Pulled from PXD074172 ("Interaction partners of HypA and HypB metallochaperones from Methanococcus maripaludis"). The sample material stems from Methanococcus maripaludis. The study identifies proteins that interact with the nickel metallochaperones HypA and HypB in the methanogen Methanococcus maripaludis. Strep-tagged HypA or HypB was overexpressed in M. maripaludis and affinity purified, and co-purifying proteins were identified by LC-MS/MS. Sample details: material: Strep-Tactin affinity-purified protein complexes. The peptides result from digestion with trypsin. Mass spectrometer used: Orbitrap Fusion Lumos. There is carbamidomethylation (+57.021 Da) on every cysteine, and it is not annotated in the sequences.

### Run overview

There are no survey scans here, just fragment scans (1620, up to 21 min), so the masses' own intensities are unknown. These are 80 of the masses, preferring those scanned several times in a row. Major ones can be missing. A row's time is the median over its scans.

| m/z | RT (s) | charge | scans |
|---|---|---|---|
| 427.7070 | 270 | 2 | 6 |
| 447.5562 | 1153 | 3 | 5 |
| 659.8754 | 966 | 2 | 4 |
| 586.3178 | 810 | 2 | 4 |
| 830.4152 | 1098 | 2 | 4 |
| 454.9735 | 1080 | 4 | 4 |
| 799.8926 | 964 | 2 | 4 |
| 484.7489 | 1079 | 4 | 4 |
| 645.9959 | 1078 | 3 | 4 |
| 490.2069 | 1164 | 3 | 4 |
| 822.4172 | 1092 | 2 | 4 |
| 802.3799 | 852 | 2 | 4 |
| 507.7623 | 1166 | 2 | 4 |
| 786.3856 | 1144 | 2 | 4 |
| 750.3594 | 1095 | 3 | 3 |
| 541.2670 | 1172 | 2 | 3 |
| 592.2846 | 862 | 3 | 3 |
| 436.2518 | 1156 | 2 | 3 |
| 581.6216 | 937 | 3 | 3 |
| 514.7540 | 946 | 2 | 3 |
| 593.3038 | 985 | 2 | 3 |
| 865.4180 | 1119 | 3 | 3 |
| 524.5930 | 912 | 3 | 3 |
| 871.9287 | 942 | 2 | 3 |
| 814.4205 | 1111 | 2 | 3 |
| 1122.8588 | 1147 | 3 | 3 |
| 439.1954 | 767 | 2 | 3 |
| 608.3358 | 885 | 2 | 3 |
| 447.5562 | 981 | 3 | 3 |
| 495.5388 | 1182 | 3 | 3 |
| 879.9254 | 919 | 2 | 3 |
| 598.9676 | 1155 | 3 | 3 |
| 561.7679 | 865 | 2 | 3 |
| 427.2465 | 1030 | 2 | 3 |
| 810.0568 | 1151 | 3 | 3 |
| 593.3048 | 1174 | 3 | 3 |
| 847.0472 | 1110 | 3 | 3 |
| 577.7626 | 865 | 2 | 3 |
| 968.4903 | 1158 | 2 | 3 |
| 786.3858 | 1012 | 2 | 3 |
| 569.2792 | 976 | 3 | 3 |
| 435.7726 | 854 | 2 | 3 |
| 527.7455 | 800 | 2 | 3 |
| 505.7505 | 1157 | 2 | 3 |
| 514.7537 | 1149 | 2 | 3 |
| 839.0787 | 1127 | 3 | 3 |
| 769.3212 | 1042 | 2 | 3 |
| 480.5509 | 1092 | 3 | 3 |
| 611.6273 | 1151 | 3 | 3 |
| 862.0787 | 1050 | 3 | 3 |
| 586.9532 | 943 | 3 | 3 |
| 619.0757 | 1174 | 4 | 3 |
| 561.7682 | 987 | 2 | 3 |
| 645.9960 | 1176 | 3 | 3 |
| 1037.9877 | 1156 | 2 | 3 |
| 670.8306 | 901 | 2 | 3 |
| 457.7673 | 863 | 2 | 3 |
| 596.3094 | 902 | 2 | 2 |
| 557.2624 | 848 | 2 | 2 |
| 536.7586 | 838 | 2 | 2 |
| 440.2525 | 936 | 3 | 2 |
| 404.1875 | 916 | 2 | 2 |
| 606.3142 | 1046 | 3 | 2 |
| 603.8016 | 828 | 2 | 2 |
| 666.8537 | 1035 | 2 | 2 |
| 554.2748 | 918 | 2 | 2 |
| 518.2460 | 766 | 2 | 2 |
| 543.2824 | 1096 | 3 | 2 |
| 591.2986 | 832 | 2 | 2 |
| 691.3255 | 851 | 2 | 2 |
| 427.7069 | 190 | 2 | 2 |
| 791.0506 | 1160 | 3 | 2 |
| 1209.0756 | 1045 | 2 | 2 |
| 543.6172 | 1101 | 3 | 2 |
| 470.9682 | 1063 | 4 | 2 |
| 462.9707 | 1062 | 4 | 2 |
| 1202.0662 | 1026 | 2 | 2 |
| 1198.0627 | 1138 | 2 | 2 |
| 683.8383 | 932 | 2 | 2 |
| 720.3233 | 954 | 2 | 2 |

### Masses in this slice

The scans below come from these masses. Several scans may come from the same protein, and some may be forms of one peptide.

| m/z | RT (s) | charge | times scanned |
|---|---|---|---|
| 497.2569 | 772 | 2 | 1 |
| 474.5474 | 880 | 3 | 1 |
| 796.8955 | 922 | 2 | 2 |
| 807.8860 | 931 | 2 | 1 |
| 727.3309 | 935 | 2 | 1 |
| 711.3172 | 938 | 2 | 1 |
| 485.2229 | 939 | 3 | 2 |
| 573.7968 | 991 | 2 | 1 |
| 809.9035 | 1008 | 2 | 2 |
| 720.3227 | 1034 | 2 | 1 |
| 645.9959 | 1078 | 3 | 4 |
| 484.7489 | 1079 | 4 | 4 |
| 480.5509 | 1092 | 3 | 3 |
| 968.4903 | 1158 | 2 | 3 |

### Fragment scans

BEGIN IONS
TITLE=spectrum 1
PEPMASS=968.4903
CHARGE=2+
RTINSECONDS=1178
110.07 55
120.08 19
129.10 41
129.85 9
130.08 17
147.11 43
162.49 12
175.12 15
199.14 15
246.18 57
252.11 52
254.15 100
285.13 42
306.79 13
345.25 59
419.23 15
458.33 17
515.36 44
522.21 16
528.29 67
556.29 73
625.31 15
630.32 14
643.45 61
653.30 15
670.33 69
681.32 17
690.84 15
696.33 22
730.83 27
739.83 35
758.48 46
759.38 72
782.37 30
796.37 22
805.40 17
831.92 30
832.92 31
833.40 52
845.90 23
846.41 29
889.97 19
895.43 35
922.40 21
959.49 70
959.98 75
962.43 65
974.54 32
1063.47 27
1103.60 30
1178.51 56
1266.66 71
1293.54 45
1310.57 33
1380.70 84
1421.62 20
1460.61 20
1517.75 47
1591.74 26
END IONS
Call: GTLFHNYETDDKGIVVK
Confidence: almost certain, 99%
Alternative assignments: none
Source protein: F420-non-reducing hydrogenase subunit alpha (vhuA, Q6LWL5)
Interpreted peaks: H immonium = 110.07 | F immonium = 120.08 | y1-H2O = 129.10 | y1-NH3 = 130.08 | y1 = 147.11 | internal VV = 199.14 | y2 = 246.18 | internal HN = 252.11 | b3-H2O = 254.15 | internal FH = 285.13 | y3 = 345.25 | b4 = 419.23 | y4 = 458.33 | y5 = 515.36 | a5 = 528.29 | b5 = 556.29 | y11-NH3++ = 625.31 | y6 = 643.45 | b6-NH3 = 653.30 | b6 = 670.33 | y12++ = 690.84 | b13-H2O++ = 730.83 | b13++ = 739.83 | y7 = 758.48 | y13++ = 759.38 | b14++ = 796.37 | a7 = 805.40 | y14++ = 832.92 | b7 = 833.40 | b15++ = 845.90 | b15++ isotope = 846.41 | b16++ = 895.43 | precursor-H2O++ = 959.49 | precursor-NH3++ = 959.98 | b8 = 962.43 | y9 = 974.54 | b9 = 1063.47 | y10 = 1103.60 | b10 = 1178.51 | y11 = 1266.66 | b11 = 1293.54 | y12 = 1380.70 | b12 = 1421.62 | y13 = 1517.75 | b14 = 1591.74

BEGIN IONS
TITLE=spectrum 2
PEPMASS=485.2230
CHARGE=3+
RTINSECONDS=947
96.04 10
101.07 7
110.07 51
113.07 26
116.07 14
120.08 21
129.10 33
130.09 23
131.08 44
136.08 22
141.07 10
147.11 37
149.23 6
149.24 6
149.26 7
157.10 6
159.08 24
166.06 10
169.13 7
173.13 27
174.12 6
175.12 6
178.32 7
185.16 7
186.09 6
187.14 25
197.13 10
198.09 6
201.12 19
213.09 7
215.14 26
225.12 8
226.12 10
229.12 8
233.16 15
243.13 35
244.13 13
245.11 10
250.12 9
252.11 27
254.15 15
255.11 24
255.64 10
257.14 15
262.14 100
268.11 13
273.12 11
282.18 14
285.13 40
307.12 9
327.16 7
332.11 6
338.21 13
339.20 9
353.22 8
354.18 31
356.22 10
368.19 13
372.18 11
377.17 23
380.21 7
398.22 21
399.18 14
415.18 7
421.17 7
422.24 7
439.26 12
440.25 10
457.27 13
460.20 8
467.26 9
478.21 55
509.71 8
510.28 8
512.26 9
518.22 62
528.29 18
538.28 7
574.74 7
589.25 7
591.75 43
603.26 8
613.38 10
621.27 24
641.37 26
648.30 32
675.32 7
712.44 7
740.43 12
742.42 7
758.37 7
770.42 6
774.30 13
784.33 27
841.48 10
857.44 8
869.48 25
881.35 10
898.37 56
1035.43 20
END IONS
Relative to scan 1, this peptide measures about 482.32 Da lighter. The peaks in common include that scan's y1. Shifted by that mass, divided by the ion's charge: scan 1's y10 to 621.27 (y5 here), y11 to 784.33 (y6 here), y12 to 898.37 (y7 here), y13 to 1035.43 (y8 here), y13++ to 518.22 (y8++ here).
Call: GTLFHNYE[Methyl]TDDK
Confidence: highly likely, 90%
Alternative assignments: none
Source protein: F420-non-reducing hydrogenase subunit alpha (vhuA, Q6LWL5)
Interpreted peaks: H immonium = 110.07 | F immonium = 120.08 | y1-H2O = 129.10 | y1-NH3 = 130.09 | a2 = 131.08 | Y immonium = 136.08 | b2-H2O = 141.07 | y1 = 147.11 | b2 = 159.08 | internal TL-CO = 187.14 | internal TL-H2O = 197.13 | internal TL = 215.14 | y2-H2O = 244.13 | y2-NH3 = 245.11 | internal HN = 252.11 | b3-H2O = 254.15 | internal FH-CO = 257.14 | y2 = 262.14 | internal FH = 285.13 | internal TDD = 332.11 | y3 = 377.17 | internal LFH = 398.22 | internal FHN = 399.18 | internal NYE[Methyl] = 421.17 | y4-H2O = 460.20 | y4 = 478.21 | y8-NH3++ = 509.71 | internal LFHN = 512.26 | y8++ = 518.22 | b5-H2O = 538.28 | y9++ = 591.75 | y5-H2O = 603.26 | y5 = 621.27 | y10++ = 648.30 | y6 = 784.33 | y7-NH3 = 881.35 | y7 = 898.37 | y8 = 1035.43

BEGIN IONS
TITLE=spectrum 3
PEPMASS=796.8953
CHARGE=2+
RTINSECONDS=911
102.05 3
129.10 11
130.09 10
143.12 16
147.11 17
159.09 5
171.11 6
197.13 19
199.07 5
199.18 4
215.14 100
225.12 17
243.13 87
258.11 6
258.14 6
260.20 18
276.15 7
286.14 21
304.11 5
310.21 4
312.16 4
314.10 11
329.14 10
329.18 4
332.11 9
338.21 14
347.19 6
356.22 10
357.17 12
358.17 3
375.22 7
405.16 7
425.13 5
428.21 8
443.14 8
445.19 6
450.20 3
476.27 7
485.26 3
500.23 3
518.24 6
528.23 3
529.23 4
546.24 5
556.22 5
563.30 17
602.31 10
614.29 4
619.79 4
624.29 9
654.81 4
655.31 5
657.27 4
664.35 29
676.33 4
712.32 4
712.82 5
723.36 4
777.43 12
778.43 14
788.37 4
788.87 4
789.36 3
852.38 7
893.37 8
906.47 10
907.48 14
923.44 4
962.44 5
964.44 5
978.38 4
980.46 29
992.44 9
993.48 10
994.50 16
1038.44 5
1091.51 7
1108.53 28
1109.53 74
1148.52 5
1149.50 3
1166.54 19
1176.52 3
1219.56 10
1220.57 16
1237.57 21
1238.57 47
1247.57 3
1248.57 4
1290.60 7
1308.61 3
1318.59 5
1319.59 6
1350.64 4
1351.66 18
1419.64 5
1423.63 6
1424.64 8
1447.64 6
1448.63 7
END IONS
Call: ELLEDSEITSTDIK
Confidence: almost certain, 99%
Alternative assignments: none
Source protein: F420-non-reducing hydrogenase subunit alpha (vhuA, Q6LWL5)
Interpreted peaks: a1 = 102.05 | y1-H2O = 129.10 | y1-NH3 = 130.09 | y1 = 147.11 | a2 = 215.14 | b2-H2O = 225.12 | b2 = 243.13 | y2 = 260.20 | internal STD = 304.11 | internal EDS-H2O = 314.10 | internal EDS = 332.11 | b3-H2O = 338.21 | b3 = 356.22 | y3 = 375.22 | internal TSTD = 405.16 | internal LEDS = 445.19 | y4 = 476.27 | b4 = 485.26 | y5 = 563.30 | y6 = 664.35 | y7 = 777.43 | y8 = 906.47 | y10-NH3 = 1091.51 | y10 = 1108.53 | y11-H2O = 1219.56 | y11 = 1237.57

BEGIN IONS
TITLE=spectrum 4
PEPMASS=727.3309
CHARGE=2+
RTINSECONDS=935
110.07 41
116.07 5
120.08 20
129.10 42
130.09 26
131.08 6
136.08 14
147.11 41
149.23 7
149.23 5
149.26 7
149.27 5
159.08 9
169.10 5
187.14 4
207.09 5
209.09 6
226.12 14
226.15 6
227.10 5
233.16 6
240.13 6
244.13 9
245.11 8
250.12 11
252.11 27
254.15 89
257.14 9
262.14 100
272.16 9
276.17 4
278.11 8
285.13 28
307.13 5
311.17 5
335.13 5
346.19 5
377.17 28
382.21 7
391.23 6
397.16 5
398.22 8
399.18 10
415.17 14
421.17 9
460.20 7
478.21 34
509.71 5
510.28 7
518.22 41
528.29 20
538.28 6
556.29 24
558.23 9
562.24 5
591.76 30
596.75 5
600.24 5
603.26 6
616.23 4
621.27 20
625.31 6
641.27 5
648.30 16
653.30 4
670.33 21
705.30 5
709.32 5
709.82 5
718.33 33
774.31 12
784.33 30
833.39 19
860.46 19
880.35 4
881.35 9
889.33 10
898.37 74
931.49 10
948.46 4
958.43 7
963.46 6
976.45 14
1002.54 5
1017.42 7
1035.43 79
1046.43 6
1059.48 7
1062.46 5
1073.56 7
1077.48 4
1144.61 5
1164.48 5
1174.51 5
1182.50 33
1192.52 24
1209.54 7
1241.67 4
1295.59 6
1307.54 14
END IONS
The same neutral mass as scan 2, in a different charge state and at about the same time. Shared peaks include scan 2's y4, y5, y6, y7, y8, y8++, y9++ and y10++.
Call: GTLFHNYE[Methyl]TDDK
Confidence: highly likely, 90%
Alternative assignments: none
Source protein: F420-non-reducing hydrogenase subunit alpha (vhuA, Q6LWL5)
Interpreted peaks: H immonium = 110.07 | F immonium = 120.08 | y1-H2O = 129.10 | y1-NH3 = 130.09 | a2 = 131.08 | Y immonium = 136.08 | y1 = 147.11 | b2 = 159.08 | y2-H2O = 244.13 | y2-NH3 = 245.11 | internal NY-CO = 250.12 | internal HN = 252.11 | b3-H2O = 254.15 | internal FH-CO = 257.14 | y2 = 262.14 | b3 = 272.16 | internal NY = 278.11 | internal FH = 285.13 | internal YE[Methyl] = 307.13 | y3 = 377.17 | internal LFH = 398.22 | internal FHN = 399.18 | internal HNY = 415.17 | internal NYE[Methyl] = 421.17 | y4-H2O = 460.20 | y4 = 478.21 | y8-NH3++ = 509.71 | y8++ = 518.22 | a5 = 528.29 | b5-H2O = 538.28 | b5 = 556.29 | internal HNYE[Methyl] = 558.23 | internal FHNY = 562.24 | y9++ = 591.76 | y5-H2O = 603.26 | y5 = 621.27 | y10++ = 648.30 | b6-NH3 = 653.30 | b6 = 670.33 | precursor-H2O++ = 718.33 | y6 = 784.33 | b7 = 833.39 | y7-NH3 = 881.35 | y7 = 898.37 | a8 = 948.46 | b8-H2O = 958.43 | b8 = 976.45 | y8-H2O = 1017.42 | y8 = 1035.43 | b9-H2O = 1059.48 | b10-H2O = 1174.51 | y9 = 1182.50 | b10 = 1192.52 | y10 = 1295.59 | b11 = 1307.54

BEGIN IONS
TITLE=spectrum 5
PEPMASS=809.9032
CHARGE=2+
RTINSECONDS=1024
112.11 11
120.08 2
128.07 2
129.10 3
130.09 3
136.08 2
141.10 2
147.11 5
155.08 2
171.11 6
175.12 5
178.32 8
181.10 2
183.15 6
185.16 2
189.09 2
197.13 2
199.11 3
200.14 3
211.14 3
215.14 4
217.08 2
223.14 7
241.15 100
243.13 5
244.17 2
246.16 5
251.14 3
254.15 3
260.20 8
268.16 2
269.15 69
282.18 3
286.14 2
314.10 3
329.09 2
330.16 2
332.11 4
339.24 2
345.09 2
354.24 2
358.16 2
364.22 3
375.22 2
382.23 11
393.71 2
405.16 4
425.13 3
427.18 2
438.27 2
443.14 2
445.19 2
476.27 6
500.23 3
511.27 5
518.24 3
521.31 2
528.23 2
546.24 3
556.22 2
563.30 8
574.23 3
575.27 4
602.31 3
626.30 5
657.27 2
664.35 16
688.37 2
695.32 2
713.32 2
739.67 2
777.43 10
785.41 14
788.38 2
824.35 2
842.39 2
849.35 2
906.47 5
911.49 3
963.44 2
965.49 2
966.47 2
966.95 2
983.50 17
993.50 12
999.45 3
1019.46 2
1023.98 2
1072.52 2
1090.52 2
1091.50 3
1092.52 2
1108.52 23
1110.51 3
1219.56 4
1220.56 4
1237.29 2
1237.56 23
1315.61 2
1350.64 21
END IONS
Relative to scan 3, the neutral mass is about 26.02 Da heavier. Recurring here: that scan's y3, y4, y5, y6, y7, y8, y10 and y11. Moved by the same mass: that scan's b2 to 269.15, b3 to 382.23, b4 to 511.27.
Call: [Delta:H(2)C(2)]-ELLEDSEITSTDIK
Confidence: highly likely, 85%
Alternative assignments: none
Source protein: F420-non-reducing hydrogenase subunit alpha (vhuA, Q6LWL5)
Interpreted peaks: a1 = 128.07 | y1-H2O = 129.10 | y1-NH3 = 130.09 | y1 = 147.11 | internal TS = 189.09 | internal IT-H2O = 197.13 | internal IT = 215.14 | internal SE = 217.08 | a2 = 241.15 | internal LE = 243.13 | b2-H2O = 251.14 | y2 = 260.20 | b2 = 269.15 | internal EDS-H2O = 314.10 | internal SEI = 330.16 | internal EDS = 332.11 | a3 = 354.24 | internal LED = 358.16 | b3-H2O = 364.22 | y3 = 375.22 | b3 = 382.23 | internal TSTD = 405.16 | internal LEDS = 445.19 | y4 = 476.27 | b4 = 511.27 | y5 = 563.30 | b5 = 626.30 | y6 = 664.35 | b6-H2O = 695.32 | b6 = 713.32 | y7 = 777.43 | b7-H2O = 824.35 | y8 = 906.47 | y9 = 993.50 | y10-H2O = 1090.52 | y10-NH3 = 1091.50 | y10 = 1108.52 | y11-H2O = 1219.56 | y11-NH3 = 1220.56 | y11 = 1237.56 | y12 = 1350.64

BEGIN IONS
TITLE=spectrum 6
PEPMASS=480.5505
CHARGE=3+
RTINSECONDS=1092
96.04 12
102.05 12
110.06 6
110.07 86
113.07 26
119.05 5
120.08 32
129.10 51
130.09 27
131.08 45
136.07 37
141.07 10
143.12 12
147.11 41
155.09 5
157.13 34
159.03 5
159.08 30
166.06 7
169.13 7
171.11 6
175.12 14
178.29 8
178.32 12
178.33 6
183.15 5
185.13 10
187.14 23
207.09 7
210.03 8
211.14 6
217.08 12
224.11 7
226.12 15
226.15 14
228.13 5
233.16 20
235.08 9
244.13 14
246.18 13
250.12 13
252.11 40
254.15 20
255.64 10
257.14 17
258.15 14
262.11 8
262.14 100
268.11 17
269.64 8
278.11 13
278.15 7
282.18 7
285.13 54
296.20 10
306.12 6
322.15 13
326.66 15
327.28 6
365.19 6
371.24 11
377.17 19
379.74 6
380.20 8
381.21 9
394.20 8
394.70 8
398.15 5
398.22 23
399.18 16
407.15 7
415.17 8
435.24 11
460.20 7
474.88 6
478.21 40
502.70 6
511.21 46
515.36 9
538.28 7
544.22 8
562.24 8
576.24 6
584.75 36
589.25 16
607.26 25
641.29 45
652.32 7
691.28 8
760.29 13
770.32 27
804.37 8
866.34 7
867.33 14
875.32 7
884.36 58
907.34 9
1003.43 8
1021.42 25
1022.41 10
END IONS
Relative to scan 2, this peptide measures about 14.02 Da lighter. Recurring here: that scan's b2, y1, y2, y3 and y4. Shifted by that mass, divided by the ion's charge: scan 2's y5 to 607.26, y6 to 770.32, y7 to 884.36, y8 to 1021.42, y8++ to 511.21.
Call: GTLFHNYETDDK
Confidence: almost certain, 99%
Alternative assignments: none
Source protein: F420-non-reducing hydrogenase subunit alpha (vhuA, Q6LWL5)
Interpreted peaks: E immonium = 102.05 | H immonium = 110.07 | F immonium = 120.08 | y1-H2O = 129.10 | y1-NH3 = 130.09 | a2 = 131.08 | Y immonium = 136.07 | b2-H2O = 141.07 | y1 = 147.11 | b2 = 159.08 | internal TD = 217.08 | internal HN-CO = 224.11 | y2-H2O = 244.13 | internal NY-CO = 250.12 | internal HN = 252.11 | b3-H2O = 254.15 | internal FH-CO = 257.14 | y2 = 262.14 | b5-H2O++ = 269.64 | internal NY = 278.11 | internal FH = 285.13 | b6-H2O++ = 326.66 | y3 = 377.17 | internal LFH = 398.22 | internal FHN = 399.18 | internal NYE = 407.15 | internal HNY = 415.17 | y4-H2O = 460.20 | y4 = 478.21 | y8-NH3++ = 502.70 | y8++ = 511.21 | b5-H2O = 538.28 | internal HNYE = 544.22 | internal FHNY = 562.24 | y9-NH3++ = 576.24 | y9++ = 584.75 | y5-H2O = 589.25 | y5 = 607.26 | y10++ = 641.29 | b6-H2O = 652.32 | y6 = 770.32 | y7-NH3 = 867.33 | y7 = 884.36 | y8 = 1021.42

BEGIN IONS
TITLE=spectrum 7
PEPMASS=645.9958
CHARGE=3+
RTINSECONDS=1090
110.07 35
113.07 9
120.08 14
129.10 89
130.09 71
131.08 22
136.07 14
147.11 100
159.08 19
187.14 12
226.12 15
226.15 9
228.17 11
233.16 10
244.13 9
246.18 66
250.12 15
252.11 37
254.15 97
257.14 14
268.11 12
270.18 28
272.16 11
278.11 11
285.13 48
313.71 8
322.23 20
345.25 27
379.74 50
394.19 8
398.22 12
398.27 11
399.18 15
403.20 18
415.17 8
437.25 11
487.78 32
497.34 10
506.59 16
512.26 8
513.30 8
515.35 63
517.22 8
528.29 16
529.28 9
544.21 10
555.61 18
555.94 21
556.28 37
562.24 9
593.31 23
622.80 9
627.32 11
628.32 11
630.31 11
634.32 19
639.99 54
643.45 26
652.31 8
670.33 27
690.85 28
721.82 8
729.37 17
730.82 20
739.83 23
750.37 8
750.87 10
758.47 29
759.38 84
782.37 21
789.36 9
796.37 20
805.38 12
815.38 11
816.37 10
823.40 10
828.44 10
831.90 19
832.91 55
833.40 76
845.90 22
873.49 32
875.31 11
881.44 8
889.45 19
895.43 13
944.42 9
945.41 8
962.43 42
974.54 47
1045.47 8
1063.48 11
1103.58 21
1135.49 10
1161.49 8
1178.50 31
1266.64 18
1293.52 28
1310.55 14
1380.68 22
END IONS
Same neutral mass as scan 1, in a different charge state. The peaks in common include that scan's y7, y9, y10, y11, y12, y12++, y13++ and y14++.
Call: GTLFHNYETDDKGIVVK
Confidence: almost certain, 99%
Alternative assignments: none
Source protein: F420-non-reducing hydrogenase subunit alpha (vhuA, Q6LWL5)
Interpreted peaks: H immonium = 110.07 | F immonium = 120.08 | y1-H2O = 129.10 | y1-NH3 = 130.09 | a2 = 131.08 | Y immonium = 136.07 | y1 = 147.11 | b2 = 159.08 | y2-H2O = 228.17 | internal DK = 244.13 | y2 = 246.18 | internal NY-CO = 250.12 | internal HN = 252.11 | b3-H2O = 254.15 | internal FH-CO = 257.14 | internal GIV = 270.18 | b3 = 272.16 | internal NY = 278.11 | internal FH = 285.13 | y6-NH3++ = 313.71 | y6++ = 322.23 | y3 = 345.25 | y7++ = 379.74 | internal LFH = 398.22 | internal KGIV = 398.27 | internal FHN = 399.18 | internal HNY = 415.17 | y8++ = 437.25 | y9++ = 487.78 | internal LFHN = 512.26 | y5 = 515.35 | a5 = 528.29 | internal HNYE = 544.21 | y14+++ = 555.61 | y14+++ isotope = 555.94 | b5 = 556.28 | internal FHNY = 562.24 | y15+++ = 593.31 | precursor-H2O+++ = 639.99 | y6 = 643.45 | b6-H2O = 652.31 | b6 = 670.33 | y12++ = 690.85 | b13-H2O++ = 730.82 | b13++ = 739.83 | y13-H2O++ = 750.37 | y13-NH3++ = 750.87 | y7 = 758.47 | y13++ = 759.38 | b14++ = 796.37 | b7-H2O = 815.38 | b7-NH3 = 816.37 | y14++ = 832.91 | b15++ = 845.90 | y8 = 873.49 | y15++ = 889.45 | b16++ = 895.43 | b8-H2O = 944.42 | b8-NH3 = 945.41 | b8 = 962.43 | y9 = 974.54 | b9-H2O = 1045.47 | b9 = 1063.48 | y10 = 1103.58 | b10-NH3 = 1161.49 | b10 = 1178.50 | y11 = 1266.64 | b11 = 1293.52 | y12 = 1380.68

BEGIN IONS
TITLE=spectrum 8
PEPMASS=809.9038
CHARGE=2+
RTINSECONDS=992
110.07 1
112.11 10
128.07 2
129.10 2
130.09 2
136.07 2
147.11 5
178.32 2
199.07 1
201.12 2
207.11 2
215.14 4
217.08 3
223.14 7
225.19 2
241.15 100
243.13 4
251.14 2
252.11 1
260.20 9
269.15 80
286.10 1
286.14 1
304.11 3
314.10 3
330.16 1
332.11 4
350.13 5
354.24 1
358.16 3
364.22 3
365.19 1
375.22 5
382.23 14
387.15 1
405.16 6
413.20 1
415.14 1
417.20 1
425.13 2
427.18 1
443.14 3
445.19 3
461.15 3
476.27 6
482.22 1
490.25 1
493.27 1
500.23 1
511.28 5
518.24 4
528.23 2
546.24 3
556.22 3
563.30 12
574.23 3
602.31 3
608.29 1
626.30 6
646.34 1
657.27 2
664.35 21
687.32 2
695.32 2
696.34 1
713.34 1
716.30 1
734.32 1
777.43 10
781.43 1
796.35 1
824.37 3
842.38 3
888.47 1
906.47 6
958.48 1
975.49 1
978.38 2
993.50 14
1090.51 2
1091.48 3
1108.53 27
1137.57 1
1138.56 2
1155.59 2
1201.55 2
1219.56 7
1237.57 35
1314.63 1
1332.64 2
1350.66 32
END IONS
The same precursor as scan 5. The peaks in common include scan 5's y5, y6, y7, y8, y9, y10, y11 and y12.
Call: [Delta:H(2)C(2)]-ELLEDSEITSTDIK
Confidence: highly likely, 85%
Alternative assignments: none
Source protein: F420-non-reducing hydrogenase subunit alpha (vhuA, Q6LWL5)
Interpreted peaks: a1 = 128.07 | y1-H2O = 129.10 | y1-NH3 = 130.09 | y1 = 147.11 | internal SE-H2O = 199.07 | internal IT = 215.14 | internal SE = 217.08 | a2 = 241.15 | internal LE = 243.13 | b2-H2O = 251.14 | y2 = 260.20 | b2 = 269.15 | internal STD-H2O = 286.10 | internal STD = 304.11 | internal EDS-H2O = 314.10 | internal SEI = 330.16 | internal EDS = 332.11 | a3 = 354.24 | internal LED = 358.16 | b3-H2O = 364.22 | y3 = 375.22 | b3 = 382.23 | internal TSTD = 405.16 | internal STDI = 417.20 | internal LEDS = 445.19 | internal EDSE = 461.15 | y4 = 476.27 | b4-H2O = 493.27 | b4 = 511.28 | y5 = 563.30 | b5-H2O = 608.29 | b5 = 626.30 | y6-H2O = 646.34 | y6 = 664.35 | b6-H2O = 695.32 | b6 = 713.34 | y7 = 777.43 | b7-H2O = 824.37 | b7 = 842.38 | y8-H2O = 888.47 | y8 = 906.47 | y9-H2O = 975.49 | y9 = 993.50 | y10-H2O = 1090.51 | y10 = 1108.53 | y11-H2O = 1219.56 | y11 = 1237.57 | y12-H2O = 1332.64 | y12 = 1350.66

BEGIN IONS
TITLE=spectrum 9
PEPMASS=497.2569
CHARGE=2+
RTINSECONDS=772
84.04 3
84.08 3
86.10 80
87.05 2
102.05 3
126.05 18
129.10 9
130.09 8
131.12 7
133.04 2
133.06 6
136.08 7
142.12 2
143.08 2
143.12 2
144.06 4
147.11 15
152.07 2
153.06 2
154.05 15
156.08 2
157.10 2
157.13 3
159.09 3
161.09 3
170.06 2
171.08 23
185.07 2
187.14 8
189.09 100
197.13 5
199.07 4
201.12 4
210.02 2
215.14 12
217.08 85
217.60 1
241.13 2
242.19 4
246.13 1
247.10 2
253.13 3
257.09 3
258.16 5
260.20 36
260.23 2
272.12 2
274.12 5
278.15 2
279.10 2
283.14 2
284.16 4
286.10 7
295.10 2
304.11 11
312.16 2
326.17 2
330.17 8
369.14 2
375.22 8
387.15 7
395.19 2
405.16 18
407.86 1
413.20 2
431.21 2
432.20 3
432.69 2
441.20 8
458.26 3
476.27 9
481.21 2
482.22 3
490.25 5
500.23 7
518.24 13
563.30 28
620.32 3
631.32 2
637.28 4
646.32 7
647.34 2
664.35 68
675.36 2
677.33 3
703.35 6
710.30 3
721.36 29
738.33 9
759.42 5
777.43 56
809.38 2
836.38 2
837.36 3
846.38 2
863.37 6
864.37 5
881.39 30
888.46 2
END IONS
Relative to scan 3, this peptide measures about 599.28 Da lighter. Shared peaks include that scan's y1, y2, y3, y4, y5, y6 and y7.
Call: SEITSTDIK
Confidence: almost certain, 99%
Alternative assignments: none
Source protein: F420-non-reducing hydrogenase subunit alpha (vhuA, Q6LWL5)
Interpreted peaks: E-H2O immonium = 84.04 | K-NH3 immonium = 84.08 | L/I immonium = 86.10 | E immonium = 102.05 | y1-H2O = 129.10 | y1-NH3 = 130.09 | y1 = 147.11 | internal IT-CO = 187.14 | a2 = 189.09 | internal IT-H2O = 197.13 | b2-H2O = 199.07 | internal IT = 215.14 | b2 = 217.08 | y2-H2O = 242.19 | y2 = 260.20 | internal STD-H2O = 286.10 | internal STD = 304.11 | b3-H2O = 312.16 | b3 = 330.17 | y3 = 375.22 | internal TSTD = 405.16 | b4-H2O = 413.20 | b4 = 431.21 | y4-H2O = 458.26 | y4 = 476.27 | a5 = 490.25 | b5-H2O = 500.23 | b5 = 518.24 | y5 = 563.30 | y6 = 664.35 | y7-H2O = 759.42 | y7 = 777.43 | y8-H2O = 888.46

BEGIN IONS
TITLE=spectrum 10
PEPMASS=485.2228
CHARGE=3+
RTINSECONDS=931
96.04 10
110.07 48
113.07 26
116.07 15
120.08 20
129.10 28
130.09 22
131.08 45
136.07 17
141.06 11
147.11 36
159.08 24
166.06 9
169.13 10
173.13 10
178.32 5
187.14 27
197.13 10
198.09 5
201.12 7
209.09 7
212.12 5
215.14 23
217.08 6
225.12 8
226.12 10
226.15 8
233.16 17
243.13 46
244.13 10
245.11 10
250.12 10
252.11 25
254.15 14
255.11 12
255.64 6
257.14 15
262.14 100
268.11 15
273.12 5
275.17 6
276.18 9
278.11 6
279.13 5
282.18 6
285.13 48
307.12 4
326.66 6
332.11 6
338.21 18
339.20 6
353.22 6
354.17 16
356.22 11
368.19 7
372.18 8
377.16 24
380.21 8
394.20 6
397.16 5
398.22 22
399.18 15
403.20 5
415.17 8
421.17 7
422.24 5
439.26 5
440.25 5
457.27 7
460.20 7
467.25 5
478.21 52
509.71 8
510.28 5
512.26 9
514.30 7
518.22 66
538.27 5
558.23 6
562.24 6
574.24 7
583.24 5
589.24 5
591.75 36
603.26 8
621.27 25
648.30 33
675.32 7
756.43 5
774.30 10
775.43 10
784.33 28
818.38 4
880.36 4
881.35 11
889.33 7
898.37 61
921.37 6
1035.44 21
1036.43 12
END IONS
Same precursor as scan 2 and at about the same time. Recurring here: scan 2's y4, y5, y6, y7, y8, y8++, y9++ and y10++.
Call: GTLFHNYE[Methyl]TDDK
Confidence: highly likely, 90%
Alternative assignments: none
Source protein: F420-non-reducing hydrogenase subunit alpha (vhuA, Q6LWL5)
Interpreted peaks: H immonium = 110.07 | F immonium = 120.08 | y1-H2O = 129.10 | y1-NH3 = 130.09 | a2 = 131.08 | Y immonium = 136.07 | b2-H2O = 141.06 | y1 = 147.11 | b2 = 159.08 | internal TL-CO = 187.14 | internal TL-H2O = 197.13 | internal TL = 215.14 | internal TD = 217.08 | y2-H2O = 244.13 | y2-NH3 = 245.11 | internal NY-CO = 250.12 | internal HN = 252.11 | b3-H2O = 254.15 | internal FH-CO = 257.14 | y2 = 262.14 | internal NY = 278.11 | internal FH = 285.13 | b6-H2O++ = 326.66 | internal TDD = 332.11 | y3 = 377.16 | internal LFH = 398.22 | internal FHN = 399.18 | internal HNY = 415.17 | internal NYE[Methyl] = 421.17 | y4-H2O = 460.20 | y4 = 478.21 | y8-NH3++ = 509.71 | internal LFHN = 512.26 | y8++ = 518.22 | b5-H2O = 538.27 | internal HNYE[Methyl] = 558.23 | internal FHNY = 562.24 | y9-NH3++ = 583.24 | y9++ = 591.75 | y5-H2O = 603.26 | y5 = 621.27 | y10++ = 648.30 | y6 = 784.33 | y7-H2O = 880.36 | y7-NH3 = 881.35 | y7 = 898.37 | y8 = 1035.44

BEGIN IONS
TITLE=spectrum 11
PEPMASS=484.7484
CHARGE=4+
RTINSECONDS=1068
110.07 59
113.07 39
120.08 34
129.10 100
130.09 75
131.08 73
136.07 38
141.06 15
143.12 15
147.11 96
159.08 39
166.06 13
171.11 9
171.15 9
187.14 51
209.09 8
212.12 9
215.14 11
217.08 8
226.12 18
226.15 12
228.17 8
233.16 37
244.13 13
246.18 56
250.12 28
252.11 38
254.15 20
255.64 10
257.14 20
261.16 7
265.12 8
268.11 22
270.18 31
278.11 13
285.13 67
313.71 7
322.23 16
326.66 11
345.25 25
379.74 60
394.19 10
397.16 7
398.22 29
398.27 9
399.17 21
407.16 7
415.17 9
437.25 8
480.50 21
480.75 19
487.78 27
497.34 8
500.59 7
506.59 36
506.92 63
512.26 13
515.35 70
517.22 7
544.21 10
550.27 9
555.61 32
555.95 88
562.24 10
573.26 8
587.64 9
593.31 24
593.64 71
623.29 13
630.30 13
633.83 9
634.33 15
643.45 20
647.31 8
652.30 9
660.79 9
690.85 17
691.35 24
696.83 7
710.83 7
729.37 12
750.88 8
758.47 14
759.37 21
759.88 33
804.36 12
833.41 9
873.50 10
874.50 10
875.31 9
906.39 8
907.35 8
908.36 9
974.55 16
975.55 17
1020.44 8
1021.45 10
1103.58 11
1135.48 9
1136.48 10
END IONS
The same neutral mass as scan 7, at another charge and at about the same time. The peaks in common include scan 7's y8++, y9, y9++, y10, y12++, y13++, y14+++ and y15+++.
Call: GTLFHNYETDDKGIVVK
Confidence: almost certain, 99%
Alternative assignments: none
Source protein: F420-non-reducing hydrogenase subunit alpha (vhuA, Q6LWL5)
Interpreted peaks: H immonium = 110.07 | F immonium = 120.08 | y1-H2O = 129.10 | y1-NH3 = 130.09 | a2 = 131.08 | Y immonium = 136.07 | b2-H2O = 141.06 | internal GI-CO = 143.12 | y1 = 147.11 | b2 = 159.08 | internal GI = 171.11 | internal TL-CO = 187.14 | internal TL = 215.14 | internal TD = 217.08 | y2-H2O = 228.17 | internal LF-CO = 233.16 | internal DK = 244.13 | y2 = 246.18 | internal NY-CO = 250.12 | internal HN = 252.11 | b3-H2O = 254.15 | internal FH-CO = 257.14 | internal LF = 261.16 | internal GIV = 270.18 | internal NY = 278.11 | internal FH = 285.13 | y6-NH3++ = 313.71 | y6++ = 322.23 | b6-H2O++ = 326.66 | y3 = 345.25 | y7++ = 379.74 | internal LFH = 398.22 | internal KGIV = 398.27 | internal FHN = 399.17 | internal NYE = 407.16 | internal HNY = 415.17 | y8++ = 437.25 | y9++ = 487.78 | y13+++ = 506.59 | y13+++ isotope = 506.92 | internal LFHN = 512.26 | y5 = 515.35 | internal HNYE = 544.21 | y14+++ = 555.61 | internal FHNY = 562.24 | y15+++ = 593.31 | y11++ = 633.83 | y6 = 643.45 | y12++ = 690.85 | y12++ isotope = 691.35 | y7 = 758.47 | y13++ = 759.37 | y13++ isotope = 759.88 | y8 = 873.50 | y8 isotope = 874.50 | y9 = 974.55 | y9 isotope = 975.55 | y10 = 1103.58

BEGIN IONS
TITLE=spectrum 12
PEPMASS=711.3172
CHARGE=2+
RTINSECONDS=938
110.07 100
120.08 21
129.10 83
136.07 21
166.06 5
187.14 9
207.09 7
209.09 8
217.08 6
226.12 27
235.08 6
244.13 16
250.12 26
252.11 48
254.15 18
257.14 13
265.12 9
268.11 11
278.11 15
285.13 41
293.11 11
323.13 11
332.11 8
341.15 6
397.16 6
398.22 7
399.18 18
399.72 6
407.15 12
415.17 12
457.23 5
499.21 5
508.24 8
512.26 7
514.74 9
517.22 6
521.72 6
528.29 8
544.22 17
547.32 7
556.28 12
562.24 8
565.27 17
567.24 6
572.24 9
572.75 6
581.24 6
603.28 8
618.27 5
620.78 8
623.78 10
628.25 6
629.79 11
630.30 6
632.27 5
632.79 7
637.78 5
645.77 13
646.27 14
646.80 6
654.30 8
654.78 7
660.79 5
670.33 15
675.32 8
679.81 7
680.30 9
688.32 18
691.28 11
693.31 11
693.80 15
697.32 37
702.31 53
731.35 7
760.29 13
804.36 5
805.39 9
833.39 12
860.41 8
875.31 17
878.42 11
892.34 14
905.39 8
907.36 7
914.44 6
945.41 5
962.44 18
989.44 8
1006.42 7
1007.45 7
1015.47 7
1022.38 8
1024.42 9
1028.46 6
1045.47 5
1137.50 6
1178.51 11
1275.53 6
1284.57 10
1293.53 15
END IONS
Call: unknown

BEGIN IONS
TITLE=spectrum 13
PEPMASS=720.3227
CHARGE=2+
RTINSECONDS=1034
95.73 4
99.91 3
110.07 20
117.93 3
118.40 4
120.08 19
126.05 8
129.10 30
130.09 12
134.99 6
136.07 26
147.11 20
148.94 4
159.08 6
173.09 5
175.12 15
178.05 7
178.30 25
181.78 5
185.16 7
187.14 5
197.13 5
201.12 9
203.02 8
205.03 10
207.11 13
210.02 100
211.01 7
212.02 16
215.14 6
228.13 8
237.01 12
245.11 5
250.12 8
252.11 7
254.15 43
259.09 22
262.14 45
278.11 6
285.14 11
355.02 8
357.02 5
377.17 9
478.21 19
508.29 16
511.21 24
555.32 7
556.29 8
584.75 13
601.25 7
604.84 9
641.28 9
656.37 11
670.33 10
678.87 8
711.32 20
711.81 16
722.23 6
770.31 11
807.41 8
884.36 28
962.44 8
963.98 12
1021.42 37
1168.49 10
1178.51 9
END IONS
Same neutral mass as scan 6, in a different charge state. Recurring here: scan 6's y3, y4, y6, y7, y8, y8++, y9++ and y10++.
Call: GTLFHNYETDDK
Confidence: almost certain, 99%
Alternative assignments: none
Source protein: F420-non-reducing hydrogenase subunit alpha (vhuA, Q6LWL5)
Interpreted peaks: H immonium = 110.07 | F immonium = 120.08 | y1-H2O = 129.10 | y1-NH3 = 130.09 | Y immonium = 136.07 | y1 = 147.11 | b2 = 159.08 | internal TL-CO = 187.14 | internal TL-H2O = 197.13 | internal TL = 215.14 | y2-NH3 = 245.11 | internal NY-CO = 250.12 | internal HN = 252.11 | b3-H2O = 254.15 | y2 = 262.14 | internal NY = 278.11 | internal FH = 285.14 | y3 = 377.17 | y4 = 478.21 | y8++ = 511.21 | b5 = 556.29 | y9++ = 584.75 | y10++ = 641.28 | b6 = 670.33 | precursor-H2O++ = 711.32 | precursor-NH3++ = 711.81 | y6 = 770.31 | y7 = 884.36 | b8 = 962.44 | y8 = 1021.42 | y9 = 1168.49 | b10 = 1178.51

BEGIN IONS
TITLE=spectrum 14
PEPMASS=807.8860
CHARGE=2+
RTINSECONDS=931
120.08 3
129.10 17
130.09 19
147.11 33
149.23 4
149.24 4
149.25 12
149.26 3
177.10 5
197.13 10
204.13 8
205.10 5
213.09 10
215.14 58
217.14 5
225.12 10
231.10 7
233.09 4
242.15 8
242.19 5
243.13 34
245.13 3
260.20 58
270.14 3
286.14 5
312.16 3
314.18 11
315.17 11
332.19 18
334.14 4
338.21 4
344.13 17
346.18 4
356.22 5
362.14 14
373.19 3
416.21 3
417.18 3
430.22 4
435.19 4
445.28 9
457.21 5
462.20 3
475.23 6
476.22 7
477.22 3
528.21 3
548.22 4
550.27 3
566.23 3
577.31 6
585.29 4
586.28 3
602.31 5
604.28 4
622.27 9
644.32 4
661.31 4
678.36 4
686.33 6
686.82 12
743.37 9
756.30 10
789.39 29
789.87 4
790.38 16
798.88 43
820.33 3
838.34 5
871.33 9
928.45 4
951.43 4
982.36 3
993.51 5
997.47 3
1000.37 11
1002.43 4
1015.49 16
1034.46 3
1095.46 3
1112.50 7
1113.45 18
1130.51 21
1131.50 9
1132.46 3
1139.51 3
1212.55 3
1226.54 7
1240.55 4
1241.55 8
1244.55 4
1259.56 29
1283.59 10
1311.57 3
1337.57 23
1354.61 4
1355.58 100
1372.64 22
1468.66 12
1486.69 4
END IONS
Compared with scan 3, this peptide measures about 21.98 Da heavier. Recurring here: scan 3's b2, b3, y1 and y2. Moved by the same mass: scan 3's y8 to 928.45, y10 to 1130.51, y11 to 1259.56.
Call: ELLEDSEITSTDIK, carrying a sodium ion in place of a proton (+21.982 Da) at an undetermined site
Confidence: highly likely, 90%
Alternative assignments: none
Source protein: F420-non-reducing hydrogenase subunit alpha (vhuA, Q6LWL5)
Interpreted peaks: y1-H2O = 129.10 | y1-NH3 = 130.09 | y1 = 147.11 | a2 = 215.14 | b2-H2O = 225.12 | y2-H2O = 242.19 | b2 = 243.13 | y2 = 260.20 | b3-H2O = 338.21 | b3 = 356.22 | y12++ = 686.82 | y13++ = 743.37 | precursor-H2O++ = 798.88 | b7-H2O = 820.33 | b7 = 838.34 | y8 = 928.45 | b8 = 951.43 | y9-H2O = 997.47 | y9 = 1015.49 | b9-H2O = 1034.46 | y10-H2O = 1112.50 | y10 = 1130.51 | b10 = 1139.51 | b11 = 1240.55 | y11-H2O = 1241.55 | y11 = 1259.56 | b12-H2O = 1337.57 | b12 = 1355.58 | y12 = 1372.64 | b13 = 1468.66

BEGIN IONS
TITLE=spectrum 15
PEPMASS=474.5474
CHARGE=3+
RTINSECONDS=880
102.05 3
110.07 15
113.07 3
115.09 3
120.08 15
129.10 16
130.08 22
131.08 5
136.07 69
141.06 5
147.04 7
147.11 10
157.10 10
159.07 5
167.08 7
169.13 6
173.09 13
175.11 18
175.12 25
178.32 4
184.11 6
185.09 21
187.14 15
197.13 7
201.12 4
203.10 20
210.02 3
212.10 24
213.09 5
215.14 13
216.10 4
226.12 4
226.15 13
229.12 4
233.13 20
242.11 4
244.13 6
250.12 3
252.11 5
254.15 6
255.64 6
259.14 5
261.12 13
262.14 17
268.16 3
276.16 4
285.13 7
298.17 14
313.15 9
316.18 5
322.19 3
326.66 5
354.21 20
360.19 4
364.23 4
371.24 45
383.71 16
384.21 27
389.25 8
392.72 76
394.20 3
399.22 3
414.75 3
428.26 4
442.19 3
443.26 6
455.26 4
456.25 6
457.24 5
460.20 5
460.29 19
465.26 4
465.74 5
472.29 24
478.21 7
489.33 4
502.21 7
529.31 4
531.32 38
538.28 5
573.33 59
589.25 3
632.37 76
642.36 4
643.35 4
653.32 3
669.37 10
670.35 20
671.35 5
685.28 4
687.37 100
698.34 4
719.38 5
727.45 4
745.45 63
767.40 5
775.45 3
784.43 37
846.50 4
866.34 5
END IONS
Call: GTLFHNYET[Dehydrated]DDK
Confidence: less likely, 25%
Alternative assignments: GTLFHNYETD[Dehydrated]DK, less likely, 20%; GTLFHNYE[Dehydrated]TDDK, less likely, 20%; GTLFHNYETDD[Dehydrated]K, less likely, 5%
Positional isomers that this scan does not fully resolve.
Source protein: F420-non-reducing hydrogenase subunit alpha (vhuA, Q6LWL5), if the peptide is right
Interpreted peaks for the first candidate: E immonium = 102.05 | H immonium = 110.07 | F immonium = 120.08 | y1-H2O = 129.10 | y1-NH3 = 130.08 | a2 = 131.08 | Y immonium = 136.07 | b2-H2O = 141.06 | y1 = 147.11 | b2 = 159.07 | y2-H2O = 244.13 | b3-H2O = 254.15 | y2 = 262.14 | b6-H2O++ = 326.66 | y4-H2O = 442.19 | y4 = 460.20 | y8++ = 502.21 | b5-H2O = 538.28 | y5 = 589.25 | y7 = 866.34

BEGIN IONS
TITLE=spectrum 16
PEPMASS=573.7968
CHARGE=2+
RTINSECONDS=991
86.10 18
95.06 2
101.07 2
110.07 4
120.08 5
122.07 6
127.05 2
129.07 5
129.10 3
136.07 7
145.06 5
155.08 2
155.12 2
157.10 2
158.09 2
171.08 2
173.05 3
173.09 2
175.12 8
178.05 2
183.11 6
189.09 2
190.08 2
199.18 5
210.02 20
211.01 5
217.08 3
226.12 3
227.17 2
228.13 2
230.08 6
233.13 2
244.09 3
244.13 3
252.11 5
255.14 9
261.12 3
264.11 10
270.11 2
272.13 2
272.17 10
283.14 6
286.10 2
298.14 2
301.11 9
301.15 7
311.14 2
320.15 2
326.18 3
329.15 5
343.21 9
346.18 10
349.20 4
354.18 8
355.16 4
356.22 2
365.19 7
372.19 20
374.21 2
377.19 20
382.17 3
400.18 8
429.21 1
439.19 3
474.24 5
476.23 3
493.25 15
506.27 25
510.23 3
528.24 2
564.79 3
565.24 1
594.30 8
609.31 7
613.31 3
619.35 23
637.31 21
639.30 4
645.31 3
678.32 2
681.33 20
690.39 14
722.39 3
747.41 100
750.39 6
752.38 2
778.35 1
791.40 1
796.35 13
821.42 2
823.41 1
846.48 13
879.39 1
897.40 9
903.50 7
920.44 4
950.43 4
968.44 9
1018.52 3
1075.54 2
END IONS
Call: AGN[Deamidated]GVGAIYAPR
Confidence: almost certain, 99%
Alternative assignments: none
Source protein: F420-non-reducing hydrogenase subunit alpha (vhuA, Q6LWL5)
Interpreted peaks: L/I immonium = 86.10 | a2 = 101.07 | b2 = 129.07 | internal GV-CO = 129.10 | Y immonium = 136.07 | internal GN[Deamidated]-CO = 145.06 | internal GV = 157.10 | y1-NH3 = 158.09 | internal GN[Deamidated] = 173.05 | y1 = 175.12 | internal VGA = 228.13 | internal GN[Deamidated]G = 230.08 | b3 = 244.09 | y2-NH3 = 255.14 | y2 = 272.17 | b4 = 301.11 | y3-NH3 = 326.18 | y3 = 343.21 | a5 = 372.19 | y7++ = 374.21 | b5-H2O = 382.17 | b5 = 400.18 | b6-H2O = 439.19 | y4 = 506.27 | b7-H2O = 510.23 | b7 = 528.24 | precursor-H2O++ = 564.79 | y5 = 619.35 | y6 = 690.39 | y7 = 747.41 | y8 = 846.48 | y9 = 903.50 | y10 = 1018.52 | y11 = 1075.54

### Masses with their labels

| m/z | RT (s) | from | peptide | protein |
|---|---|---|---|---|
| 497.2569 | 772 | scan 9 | SEITSTDIK | vhuA |
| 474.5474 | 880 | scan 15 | GTLFHNYET[Dehydrated]DDK (only a guess) | vhuA, if the peptide is right |
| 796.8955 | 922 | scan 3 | ELLEDSEITSTDIK | vhuA |
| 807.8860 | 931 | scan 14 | ELLEDSEITSTDIK with a sodium ion in place of a proton (+21.982 Da) (unlocalised) | vhuA |
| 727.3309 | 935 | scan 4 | GTLFHNYE[Methyl]TDDK | vhuA |
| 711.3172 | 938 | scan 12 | unassigned | - |
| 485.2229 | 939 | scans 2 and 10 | GTLFHNYE[Methyl]TDDK | vhuA |
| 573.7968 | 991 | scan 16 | AGN[Deamidated]GVGAIYAPR | vhuA |
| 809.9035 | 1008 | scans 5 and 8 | [Delta:H(2)C(2)]-ELLEDSEITSTDIK | vhuA |
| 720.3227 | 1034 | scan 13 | GTLFHNYETDDK | vhuA |
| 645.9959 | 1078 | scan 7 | GTLFHNYETDDKGIVVK | vhuA |
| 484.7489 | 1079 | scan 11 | GTLFHNYETDDKGIVVK | vhuA |
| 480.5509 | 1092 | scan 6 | GTLFHNYETDDK | vhuA |
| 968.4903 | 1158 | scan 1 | GTLFHNYETDDKGIVVK | vhuA |

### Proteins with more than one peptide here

- Scans 1, 2, 3, 4, 5, 6, 7, 8, 9, 10, 11, 13, 14 and 16: 5 peptides of F420-non-reducing hydrogenase subunit alpha (vhuA, Q6LWL5). These scans cover residues 343-356 and 363-391 of its 418 residues. Scan 15 may belong here too.